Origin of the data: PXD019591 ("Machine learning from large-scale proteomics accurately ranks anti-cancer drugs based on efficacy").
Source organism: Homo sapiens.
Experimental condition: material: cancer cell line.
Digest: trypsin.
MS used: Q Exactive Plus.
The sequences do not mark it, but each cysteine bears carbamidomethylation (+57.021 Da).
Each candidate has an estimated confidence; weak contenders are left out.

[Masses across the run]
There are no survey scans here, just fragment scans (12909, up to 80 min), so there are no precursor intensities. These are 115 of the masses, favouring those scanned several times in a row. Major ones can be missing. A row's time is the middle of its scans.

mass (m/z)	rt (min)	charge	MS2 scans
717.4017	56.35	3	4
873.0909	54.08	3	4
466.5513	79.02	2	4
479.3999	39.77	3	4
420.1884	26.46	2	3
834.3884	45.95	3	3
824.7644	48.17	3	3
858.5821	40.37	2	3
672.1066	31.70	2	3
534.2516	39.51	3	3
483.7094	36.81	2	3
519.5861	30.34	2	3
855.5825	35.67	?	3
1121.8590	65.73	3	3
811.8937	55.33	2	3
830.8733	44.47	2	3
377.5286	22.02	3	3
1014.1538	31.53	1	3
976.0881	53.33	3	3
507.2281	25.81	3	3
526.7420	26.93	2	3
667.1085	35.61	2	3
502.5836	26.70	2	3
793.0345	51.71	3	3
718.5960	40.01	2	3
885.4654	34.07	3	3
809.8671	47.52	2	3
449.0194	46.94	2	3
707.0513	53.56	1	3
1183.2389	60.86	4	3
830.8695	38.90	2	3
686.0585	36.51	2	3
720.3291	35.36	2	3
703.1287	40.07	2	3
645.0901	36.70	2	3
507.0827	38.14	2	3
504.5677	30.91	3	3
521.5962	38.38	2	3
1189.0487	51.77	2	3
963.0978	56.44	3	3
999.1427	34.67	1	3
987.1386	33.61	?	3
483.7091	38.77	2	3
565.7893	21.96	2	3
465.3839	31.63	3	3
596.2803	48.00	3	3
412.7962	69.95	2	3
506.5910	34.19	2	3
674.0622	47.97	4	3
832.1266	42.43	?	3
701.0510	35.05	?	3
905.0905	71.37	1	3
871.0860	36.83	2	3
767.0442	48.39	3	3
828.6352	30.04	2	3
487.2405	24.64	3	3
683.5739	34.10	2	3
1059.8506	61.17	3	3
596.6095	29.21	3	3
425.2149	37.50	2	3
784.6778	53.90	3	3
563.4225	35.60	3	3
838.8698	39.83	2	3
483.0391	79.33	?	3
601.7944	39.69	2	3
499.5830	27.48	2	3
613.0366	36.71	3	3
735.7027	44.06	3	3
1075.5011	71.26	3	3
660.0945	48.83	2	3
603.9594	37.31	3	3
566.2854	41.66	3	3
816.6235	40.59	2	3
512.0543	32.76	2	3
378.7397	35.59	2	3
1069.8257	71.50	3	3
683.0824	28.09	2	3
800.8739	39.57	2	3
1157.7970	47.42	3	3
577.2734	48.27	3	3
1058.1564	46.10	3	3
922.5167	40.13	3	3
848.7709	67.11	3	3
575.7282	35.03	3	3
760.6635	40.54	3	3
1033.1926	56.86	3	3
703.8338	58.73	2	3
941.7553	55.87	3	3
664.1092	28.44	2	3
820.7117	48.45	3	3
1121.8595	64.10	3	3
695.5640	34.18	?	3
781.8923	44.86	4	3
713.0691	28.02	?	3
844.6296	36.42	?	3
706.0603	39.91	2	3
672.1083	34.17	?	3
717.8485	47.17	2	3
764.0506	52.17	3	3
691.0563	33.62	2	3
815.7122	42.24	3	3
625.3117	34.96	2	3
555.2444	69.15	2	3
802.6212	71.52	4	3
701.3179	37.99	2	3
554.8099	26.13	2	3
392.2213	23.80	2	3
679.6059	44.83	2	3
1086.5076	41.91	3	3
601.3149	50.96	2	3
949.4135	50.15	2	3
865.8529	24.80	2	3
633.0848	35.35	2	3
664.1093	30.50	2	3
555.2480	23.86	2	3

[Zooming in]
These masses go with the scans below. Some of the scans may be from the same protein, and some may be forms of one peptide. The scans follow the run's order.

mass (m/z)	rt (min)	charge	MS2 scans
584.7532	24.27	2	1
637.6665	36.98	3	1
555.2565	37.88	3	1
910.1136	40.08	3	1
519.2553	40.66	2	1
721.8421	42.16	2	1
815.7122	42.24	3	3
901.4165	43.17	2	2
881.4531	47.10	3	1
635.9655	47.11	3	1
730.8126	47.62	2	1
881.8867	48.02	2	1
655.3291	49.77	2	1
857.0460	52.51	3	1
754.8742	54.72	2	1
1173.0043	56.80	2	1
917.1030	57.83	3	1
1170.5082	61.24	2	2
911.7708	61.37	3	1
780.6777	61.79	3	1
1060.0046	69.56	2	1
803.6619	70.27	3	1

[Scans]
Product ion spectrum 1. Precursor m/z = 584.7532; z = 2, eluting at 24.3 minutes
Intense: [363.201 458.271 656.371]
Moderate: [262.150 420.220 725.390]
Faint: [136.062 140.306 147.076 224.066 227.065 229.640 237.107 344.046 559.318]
Peptide candidates:
  SSGNS[Phospho]PTPVSR | very high, 98%
Ion assignments: 262.150 y2; 458.271 y4; 559.318 y5; 656.371 y6; 725.390 y7-H3PO4; 363.201 y7-H3PO4++; 420.220 y8-H3PO4++; 147.076 a2

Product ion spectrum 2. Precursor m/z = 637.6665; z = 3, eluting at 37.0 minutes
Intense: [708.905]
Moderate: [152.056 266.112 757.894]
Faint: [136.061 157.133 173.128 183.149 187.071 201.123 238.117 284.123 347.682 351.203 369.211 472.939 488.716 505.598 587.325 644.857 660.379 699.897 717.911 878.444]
Peptide candidates:
  EGPLPAARPAGAT[Phospho]LERPK | low, 60%
  anything else | low, 40%
Ion assignments: 757.894 y14++; 187.071 b2; 284.123 b3; 660.379 y13-H3PO4++; 708.905 y14-H3PO4++; 266.112 b3-H2O

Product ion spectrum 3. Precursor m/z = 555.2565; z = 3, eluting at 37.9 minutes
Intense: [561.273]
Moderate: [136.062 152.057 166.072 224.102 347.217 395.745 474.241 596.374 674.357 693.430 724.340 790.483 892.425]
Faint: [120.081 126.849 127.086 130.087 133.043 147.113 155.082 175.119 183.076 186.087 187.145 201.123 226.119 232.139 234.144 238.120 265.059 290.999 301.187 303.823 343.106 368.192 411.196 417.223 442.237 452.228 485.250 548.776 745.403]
Peptide candidates:
  AGGGGGLGAGS[Phospho]PALSGGQGR | very high, 99%
Ion assignments: 175.119 y1; 232.139 y2; 417.223 y4; 474.241 y5; 561.273 y6; 674.357 y7; 186.087 b3; 548.776 y13-H3PO4++; 452.228 b7-H2O; 724.340 b11-H3PO4; 892.425 b13-H3PO4; 201.123 int(LS); 265.059 int(S[Phospho]P)

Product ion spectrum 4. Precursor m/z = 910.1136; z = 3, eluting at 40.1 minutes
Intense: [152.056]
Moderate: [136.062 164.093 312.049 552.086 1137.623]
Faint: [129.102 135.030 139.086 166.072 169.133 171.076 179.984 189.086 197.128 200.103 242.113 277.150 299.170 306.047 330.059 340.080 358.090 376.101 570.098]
Peptide candidates: no peptide assigned

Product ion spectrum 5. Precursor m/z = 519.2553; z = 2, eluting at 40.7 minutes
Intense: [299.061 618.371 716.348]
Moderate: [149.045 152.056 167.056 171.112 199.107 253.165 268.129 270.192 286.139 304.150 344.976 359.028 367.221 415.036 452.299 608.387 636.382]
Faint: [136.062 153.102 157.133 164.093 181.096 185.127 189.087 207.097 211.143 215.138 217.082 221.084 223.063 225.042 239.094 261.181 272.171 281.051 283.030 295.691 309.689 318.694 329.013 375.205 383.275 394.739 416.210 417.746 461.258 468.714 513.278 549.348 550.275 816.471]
Peptide candidates:
  LRLS[Phospho]PSPTS | very high, 99%
Ion assignments: 207.097 y2; 304.150 y3; 270.192 b2; 383.275 b3; 550.275 b4; 416.210 b7++; 189.087 y2-H2O; 286.139 y3-H2O; 253.165 b2-NH3; 452.299 b4-H3PO4; 549.348 b5-H3PO4; 636.382 b6-H3PO4; 716.348 b6-H2O; 318.694 b6-H3PO4++; 367.221 b7-H3PO4++; 417.746 b8-H3PO4++

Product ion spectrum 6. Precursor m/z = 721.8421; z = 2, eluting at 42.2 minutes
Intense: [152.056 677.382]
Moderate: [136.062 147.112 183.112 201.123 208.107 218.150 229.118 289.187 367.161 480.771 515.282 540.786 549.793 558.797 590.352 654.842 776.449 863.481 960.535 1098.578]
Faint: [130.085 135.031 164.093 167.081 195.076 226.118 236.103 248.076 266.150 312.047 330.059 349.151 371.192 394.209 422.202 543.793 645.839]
Peptide candidates:
  LDSS[Phospho]PSVSSTLAAK | high, 95%
Ion assignments: 147.112 y1; 218.150 y2; 289.187 y3; 590.352 y6; 677.382 y7; 776.449 y8; 863.481 y9; 960.535 y10; 480.771 y10++; 229.118 b2; 130.085 y1-NH3; 515.282 y11-H3PO4++; 558.797 y12-H3PO4++; 201.123 a2; 371.192 int(PSVS)

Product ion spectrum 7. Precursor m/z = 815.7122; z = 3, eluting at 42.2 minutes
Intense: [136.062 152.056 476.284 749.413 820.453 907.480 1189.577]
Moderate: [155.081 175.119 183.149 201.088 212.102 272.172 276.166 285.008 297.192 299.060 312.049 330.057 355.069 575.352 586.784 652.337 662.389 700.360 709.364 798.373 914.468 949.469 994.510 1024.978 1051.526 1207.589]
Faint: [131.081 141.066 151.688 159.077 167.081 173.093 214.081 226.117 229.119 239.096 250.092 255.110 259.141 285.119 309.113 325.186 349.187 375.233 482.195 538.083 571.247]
Peptide candidates:
  ASASGSGAQVGGPISS[Phospho]GSSASSVTVTR | low, 50%
  ASASGSGAQVGGPIS[Phospho]SGSSASSVTVTR | low, 45%
Too few site-determining ions to place the modification firmly.
Ion assignments (top candidate): 175.119 y1; 276.166 y2; 375.233 y3; 476.284 y4; 575.352 y5; 662.389 y6; 749.413 y7; 820.453 y8; 907.480 y9; 994.510 y10; 1051.526 y11; 159.077 b2; 259.141 y2-NH3; 1207.589 y13-H3PO4; 709.364 y15-H3PO4++; 141.066 b2-H2O; 212.102 b3-H2O; 571.247 b8-H2O; 798.373 b10-H2O; 131.081 a2; 155.081 int(GP); 325.186 int(GGPI)

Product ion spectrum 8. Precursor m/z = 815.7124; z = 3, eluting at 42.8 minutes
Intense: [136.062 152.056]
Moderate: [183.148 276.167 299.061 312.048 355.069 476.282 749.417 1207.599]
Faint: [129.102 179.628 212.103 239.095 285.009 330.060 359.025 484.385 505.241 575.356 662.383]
Peptide candidates:
  ASASGSGAQVGGPISSGS[Phospho]SASSVTVTR | very low, 20%
  ASASGSGAQVGGPISSGSS[Phospho]ASSVTVTR | very low, 15%
  ASASGSGAQVGGPISS[Phospho]GSSASSVTVTR | very low, 10%
  ASASGSGAQVGGPIS[Phospho]SGSSASSVTVTR | very low, 10%
  anything else | low, 45%
Too few site-determining ions to place the modification firmly.
Ion assignments (top candidate): 276.167 y2; 476.282 y4; 575.356 y5; 662.383 y6; 749.417 y7; 1207.599 y13-H3PO4; 212.103 b3-H2O

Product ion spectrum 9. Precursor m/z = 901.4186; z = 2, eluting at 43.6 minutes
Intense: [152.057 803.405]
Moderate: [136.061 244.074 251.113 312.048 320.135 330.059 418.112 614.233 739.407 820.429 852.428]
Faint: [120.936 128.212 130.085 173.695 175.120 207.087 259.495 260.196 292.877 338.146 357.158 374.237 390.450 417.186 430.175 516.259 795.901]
Peptide candidates:
  [Acetyl]-AHS[Phospho]PVQSGLPGM[Oxidation]QNLK | very high, 98%
Ion assignments: 260.196 y2; 374.237 y3; 803.405 y7; 251.113 b2; 418.112 b3; 614.233 b5; 130.085 y1-NH3; 739.407 y7-CH4SO; 795.901 y15-H3PO4++; 320.135 b3-H3PO4; 417.186 b4-H3PO4; 516.259 b5-H3PO4; 852.428 prec-H3PO4++; 430.175 int(PGM[Oxidation]Q)

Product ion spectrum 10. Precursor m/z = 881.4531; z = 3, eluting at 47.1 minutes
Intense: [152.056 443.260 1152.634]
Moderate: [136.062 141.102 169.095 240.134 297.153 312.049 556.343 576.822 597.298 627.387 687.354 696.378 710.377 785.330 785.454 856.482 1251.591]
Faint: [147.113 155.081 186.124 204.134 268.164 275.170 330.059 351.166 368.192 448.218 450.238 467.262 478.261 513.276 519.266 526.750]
Peptide candidates:
  AQHLS[Phospho]PAPGLAQPAAPAQASAAIPAAGK | very high, 99%
Ion assignments: 147.113 y1; 204.134 y2; 275.170 y3; 443.260 y5; 556.343 y6; 627.387 y7; 785.454 y9; 856.482 y10; 1152.634 y13; 576.822 y13++; 696.378 y16++; 450.238 b4; 785.330 b7; 526.750 b10++; 1251.591 b12; 186.124 y2-H2O; 519.266 b5-H3PO4; 687.354 b7-H3PO4; 513.276 b11-H3PO4++; 141.102 int(PA-CO); 155.081 int(PG); 169.095 int(PA); 240.134 int(PAA); 268.164 int(PGL); 297.153 int(AQP); 368.192 int(AQPA); 467.262 int(PGLAQ)

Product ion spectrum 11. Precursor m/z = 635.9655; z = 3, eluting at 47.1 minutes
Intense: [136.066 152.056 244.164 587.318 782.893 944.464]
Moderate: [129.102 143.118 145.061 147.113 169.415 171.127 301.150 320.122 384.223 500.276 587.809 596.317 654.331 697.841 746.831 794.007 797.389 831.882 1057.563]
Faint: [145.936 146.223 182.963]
Peptide candidates:
  SGVGLSSYLSTEKDAS[Phospho]PK | high, 95%
Ion assignments: 147.113 y1; 244.164 y2; 746.831 y13++; 145.061 b2; 301.150 b4; 129.102 y1-H2O; 384.223 y4-H3PO4; 944.464 y9-H3PO4; 1057.563 y10-H3PO4; 654.331 y12-H3PO4++; 697.841 y13-H3PO4++

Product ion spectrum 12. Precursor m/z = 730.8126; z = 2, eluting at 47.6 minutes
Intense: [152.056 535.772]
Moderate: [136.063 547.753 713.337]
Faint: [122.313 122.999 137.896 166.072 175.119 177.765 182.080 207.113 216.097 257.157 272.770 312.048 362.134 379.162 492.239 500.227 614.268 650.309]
Peptide candidates:
  AYQHGGVTGLS[Phospho]QY | moderate, 80%
  AYQHGGVT[Phospho]GLSQY | very low, 15%
Too few site-determining ions to place the modification firmly.
Ion assignments (top candidate): 182.080 y1; 500.227 b4; 614.268 b6; 713.337 b7; 379.162 y3-H3PO4; 492.239 y4-H3PO4; 650.309 y6-H3PO4; 207.113 a2

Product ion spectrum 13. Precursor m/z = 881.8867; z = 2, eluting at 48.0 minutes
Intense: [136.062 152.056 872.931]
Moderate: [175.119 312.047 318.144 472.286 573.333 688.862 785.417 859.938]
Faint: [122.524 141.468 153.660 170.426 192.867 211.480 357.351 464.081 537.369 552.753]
Peptide candidates:
  FSTYSQS[Phospho]PPDTPSLR | moderate, 75%
  FSTYS[Phospho]QSPPDTPSLR | very low, 10%
  anything else | very low, 15%
Too few site-determining ions to place the modification firmly.
Ion assignments (top candidate): 175.119 y1; 472.286 y4; 573.333 y5; 785.417 y7; 318.144 b3-H2O

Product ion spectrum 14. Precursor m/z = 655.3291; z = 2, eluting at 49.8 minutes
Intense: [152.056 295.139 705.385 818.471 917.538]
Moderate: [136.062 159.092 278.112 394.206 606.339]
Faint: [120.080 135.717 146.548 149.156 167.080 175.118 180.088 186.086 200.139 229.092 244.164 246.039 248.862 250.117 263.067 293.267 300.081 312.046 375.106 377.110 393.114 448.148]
Peptide candidates:
  S[Phospho]PQVLGSSLSVR | high, 90%
Ion assignments: 175.118 y1; 705.385 y7; 818.471 y8; 917.538 y9; 393.114 b3; 167.080 b2-H3PO4; 295.139 b3-H3PO4; 375.106 b3-H2O; 394.206 b4-H3PO4; 606.339 prec-H3PO4++

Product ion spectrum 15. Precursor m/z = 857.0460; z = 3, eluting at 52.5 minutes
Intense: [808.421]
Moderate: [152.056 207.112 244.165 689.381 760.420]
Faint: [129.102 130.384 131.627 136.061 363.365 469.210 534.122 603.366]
Peptide candidates:
  SFS[Phospho]KEELM[Oxidation]SSDLEETAGSTSIPK | very low, 15%
  S[Phospho]FSKEELM[Oxidation]SSDLEETAGSTSIPK | very low, 15%
  SFSKEELM[Oxidation]SS[Phospho]DLEETAGSTSIPK | very low, 15%
  SFSKEELM[Oxidation]S[Phospho]SDLEETAGSTSIPK | very low, 10%
  anything else | low, 45%
Too few site-determining ions to place the modification firmly.
Ion assignments (top candidate): 244.165 y2; 689.381 y7; 760.420 y8; 129.102 y1-H2O; 207.112 a2

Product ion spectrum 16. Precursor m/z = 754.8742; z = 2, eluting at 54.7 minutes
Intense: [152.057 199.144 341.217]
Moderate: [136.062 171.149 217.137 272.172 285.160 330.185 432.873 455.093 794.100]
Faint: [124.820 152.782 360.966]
Peptide candidates:
  VVMLETLSQS[Phospho]PPK | very low, 35%
  VVMLETLS[Phospho]QSPPK | very low, 10%
  VVMLET[Phospho]LSQSPPK | very low, 10%
  anything else | low, 45%
Too few site-determining ions to place the modification firmly.
Ion assignments (top candidate): 341.217 y3; 199.144 b2; 330.185 b3; 171.149 a2

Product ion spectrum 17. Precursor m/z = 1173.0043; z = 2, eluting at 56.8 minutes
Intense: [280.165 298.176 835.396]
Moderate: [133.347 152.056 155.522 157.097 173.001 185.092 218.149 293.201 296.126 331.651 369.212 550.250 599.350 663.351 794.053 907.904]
Peptide candidates:
  SPLAPSEGAGS[Phospho]DVFDGDLGM[Oxidation]GAAK | low, 50%
  SPLAPS[Phospho]EGAGSDVFDGDLGM[Oxidation]GAAK | very low, 35%
Too few site-determining ions to place the modification firmly.
Ion assignments (top candidate): 218.149 y2; 663.351 y7; 835.396 y9; 185.092 b2; 298.176 b3; 369.212 b4; 599.350 y7-CH4SO; 280.165 b3-H2O; 157.097 a2

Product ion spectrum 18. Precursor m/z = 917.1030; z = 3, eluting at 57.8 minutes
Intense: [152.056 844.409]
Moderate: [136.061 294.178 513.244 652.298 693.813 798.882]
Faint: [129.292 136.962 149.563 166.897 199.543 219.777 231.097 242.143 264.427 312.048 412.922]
Peptide candidates:
  LLQETELVEPLT[Phospho]PSGAM[Oxidation]PNQAQMR | low, 60%
  anything else | low, 40%
Ion assignments: 844.409 y7; 652.298 y12++; 693.813 y13-H3PO4++; 798.882 y15-H3PO4++; 231.097 int(ET)

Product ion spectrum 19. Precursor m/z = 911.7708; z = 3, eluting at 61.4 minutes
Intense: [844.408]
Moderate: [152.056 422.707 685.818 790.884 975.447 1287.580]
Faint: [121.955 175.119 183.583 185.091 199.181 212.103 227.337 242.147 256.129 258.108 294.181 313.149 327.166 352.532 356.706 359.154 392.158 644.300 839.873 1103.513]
Peptide candidates:
  LLQETELVEPLT[Phospho]PSGAMPNQAQMR | high, 90%
Ion assignments: 175.119 y1; 844.408 y7; 422.707 y7++; 975.447 y8; 1103.513 y10; 1287.580 y12; 644.300 y12++; 839.873 y15++; 685.818 y13-H3PO4++; 790.884 y15-H3PO4++; 199.181 a2; 185.091 int(PS); 212.103 int(PN); 242.147 int(LQ); 258.108 int(QE); 313.149 int(PSGA); 359.154 int(QET); 392.158 int(PLT[Phospho])

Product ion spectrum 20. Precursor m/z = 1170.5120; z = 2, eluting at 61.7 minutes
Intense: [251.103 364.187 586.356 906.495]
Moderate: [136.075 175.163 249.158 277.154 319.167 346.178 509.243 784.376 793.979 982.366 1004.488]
Peptide candidates:
  SYLYLS[Phospho]PSGNSSPPGS[Phospho]PTLQK | very low, 35%
  SYLYLSPSGNSS[Phospho]PPGS[Phospho]PTLQK | very low, 15%
  SYLYLSPS[Phospho]GNSSPPGS[Phospho]PTLQK | very low, 5%
  anything else | low, 45%
Too few site-determining ions to place the modification firmly.
Ion assignments (top candidate): 586.356 y5; 1004.488 y9; 251.103 b2; 364.187 b3; 906.495 y9-H3PO4; 346.178 b3-H2O; 509.243 b4-H2O; 249.158 int(YL-CO); 277.154 int(YL); 136.075 imm Y

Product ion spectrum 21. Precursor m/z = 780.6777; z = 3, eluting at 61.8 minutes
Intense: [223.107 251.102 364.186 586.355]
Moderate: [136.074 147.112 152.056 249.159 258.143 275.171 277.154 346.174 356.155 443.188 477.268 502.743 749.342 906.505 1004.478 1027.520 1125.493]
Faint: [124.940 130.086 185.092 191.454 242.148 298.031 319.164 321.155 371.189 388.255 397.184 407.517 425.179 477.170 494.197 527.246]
Peptide candidates:
  SYLYLS[Phospho]PSGNSSPPGS[Phospho]PTLQK | low, 50%
  SYLYLSPSGNSS[Phospho]PPGS[Phospho]PTLQK | very low, 20%
  SYLYLSPS[Phospho]GNSSPPGS[Phospho]PTLQK | very low, 10%
  SYLYLSPSGNS[Phospho]SPPGS[Phospho]PTLQK | very low, 5%
Too few site-determining ions to place the modification firmly.
Ion assignments (top candidate): 147.112 y1; 275.171 y2; 388.255 y3; 586.355 y5; 1004.478 y9; 502.743 y9++; 251.102 b2; 364.186 b3; 527.246 b4; 130.086 y1-NH3; 258.143 y2-NH3; 906.505 y9-H3PO4; 346.174 b3-H2O; 223.107 a2; 185.092 int(PS); 242.148 int(LQ); 249.159 int(YL-CO); 277.154 int(YL); 356.155 int(PSGN); 443.188 int(PSGNS); 136.074 imm Y

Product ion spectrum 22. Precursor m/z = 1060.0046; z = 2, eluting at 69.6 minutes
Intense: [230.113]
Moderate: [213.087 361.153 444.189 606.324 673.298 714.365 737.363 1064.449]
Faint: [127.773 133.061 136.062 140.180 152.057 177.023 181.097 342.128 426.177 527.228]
Relative to scan 19, the neutral mass is about 614.30 Da lighter. Shifted by that mass: scan 19's y7 to 230.113 (y2 here), y8 to 361.153 (y3 here), y12 to 673.298 (y7 here).
Peptide candidates:
  LLQETELVEPLT[Phospho]PSGAMPN | high, 90%
Ion assignments: 133.061 y1; 230.113 y2; 361.153 y3; 673.298 y7; 1064.449 y10; 714.365 b6; 213.087 y2-NH3; 444.189 int(PSGAM)

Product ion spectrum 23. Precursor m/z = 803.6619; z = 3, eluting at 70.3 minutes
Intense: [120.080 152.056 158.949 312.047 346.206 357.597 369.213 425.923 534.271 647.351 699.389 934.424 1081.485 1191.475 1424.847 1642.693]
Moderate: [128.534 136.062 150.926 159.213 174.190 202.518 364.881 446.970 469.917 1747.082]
Peptide candidates:
  SPLAPS[Phospho]EGAGS[Phospho]DVFDGDLGMGAAK | low, 50%
  S[Phospho]PLAPS[Phospho]EGAGSDVFDGDLGMGAAK | very low, 30%
  S[Phospho]PLAPSEGAGS[Phospho]DVFDGDLGMGAAK | very low, 10%
Too few site-determining ions to place the modification firmly.
Ion assignments (top candidate): 346.206 y4; 534.271 y6; 647.351 y7; 934.424 y10; 1081.485 y11; 369.213 b4; 120.080 imm F

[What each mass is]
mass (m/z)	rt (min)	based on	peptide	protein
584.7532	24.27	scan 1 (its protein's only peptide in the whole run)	SSGNS[Phospho]PTPVSR	BAG4 (rests on one peptide)
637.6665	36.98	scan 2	EGPLPAARPAGAT[Phospho]LERPK (uncertain)	ERBB2, if the peptide is right
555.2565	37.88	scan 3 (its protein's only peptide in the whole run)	AGGGGGLGAGS[Phospho]PALSGGQGR	RAB12 (rests on one peptide)
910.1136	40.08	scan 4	unassigned	-
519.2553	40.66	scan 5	LRLS[Phospho]PSPTS	LMNA
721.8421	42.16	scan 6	LDSS[Phospho]PSVSSTLAAK	TCOF1
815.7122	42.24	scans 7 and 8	ASASGSGAQVGGPISS[Phospho]GSSASSVTVTR (site uncertain)	LMNA
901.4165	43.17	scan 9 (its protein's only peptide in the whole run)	[Acetyl]-AHS[Phospho]PVQSGLPGM[Oxidation]QNLK	a variant or close relative of STK26 (rests on one peptide)
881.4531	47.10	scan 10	AQHLS[Phospho]PAPGLAQPAAPAQASAAIPAAGK	SARG
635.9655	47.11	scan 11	SGVGLSSYLSTEKDAS[Phospho]PK	SARG
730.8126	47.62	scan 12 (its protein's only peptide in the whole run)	AYQHGGVTGLS[Phospho]QY (site uncertain)	UPF1 (rests on one peptide)
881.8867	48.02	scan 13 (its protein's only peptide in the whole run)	FSTYSQS[Phospho]PPDTPSLR (site uncertain)	RIPOR1 (rests on one peptide)
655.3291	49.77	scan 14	S[Phospho]PQVLGSSLSVR	BCL9L
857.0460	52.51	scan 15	SFS[Phospho]KEELM[Oxidation]SSDLEETAGSTSIPK (only a guess)	NOP56, if the peptide is right
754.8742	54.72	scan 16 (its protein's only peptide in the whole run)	VVMLETLSQS[Phospho]PPK (only a guess)	PCBP2, if the peptide is right (rests on one peptide)
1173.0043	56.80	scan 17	SPLAPSEGAGS[Phospho]DVFDGDLGM[Oxidation]GAAK (site uncertain)	ERBB2
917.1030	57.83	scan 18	LLQETELVEPLT[Phospho]PSGAM[Oxidation]PNQAQMR (uncertain)	ERBB2, if the peptide is right
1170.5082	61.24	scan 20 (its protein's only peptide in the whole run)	SYLYLS[Phospho]PSGNSSPPGS[Phospho]PTLQK (only a guess)	TPD52, if the peptide is right (rests on one peptide)
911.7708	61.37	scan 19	LLQETELVEPLT[Phospho]PSGAMPNQAQMR	ERBB2
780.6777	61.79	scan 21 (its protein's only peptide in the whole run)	SYLYLS[Phospho]PSGNSSPPGS[Phospho]PTLQK (site uncertain)	TPD52 (rests on one peptide)
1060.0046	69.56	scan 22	LLQETELVEPLT[Phospho]PSGAMPN	ERBB2
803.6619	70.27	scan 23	SPLAPS[Phospho]EGAGS[Phospho]DVFDGDLGMGAAK (site uncertain)	ERBB2

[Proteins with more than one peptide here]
- Scans 5 and 7: 2 peptides of Prelamin-A/C (LMNA, P02545). These scans cover residues 387-395 and 598-624 of its 664 residues. Scan 8 may belong here too.
- Scans 10 and 11: 2 peptides of Specifically androgen-regulated gene protein (SARG, Q9BW04). These scans cover residues 381-408 and 487-504 of its 601 residues.
- Scans 17, 19, 22 and 23: 3 peptides of Receptor tyrosine-protein kinase erbB-2 (ERBB2, P04626). These scans cover residues 690-713 and 1073-1096 of its 1255 residues. Scans 2 and 18 may belong here too.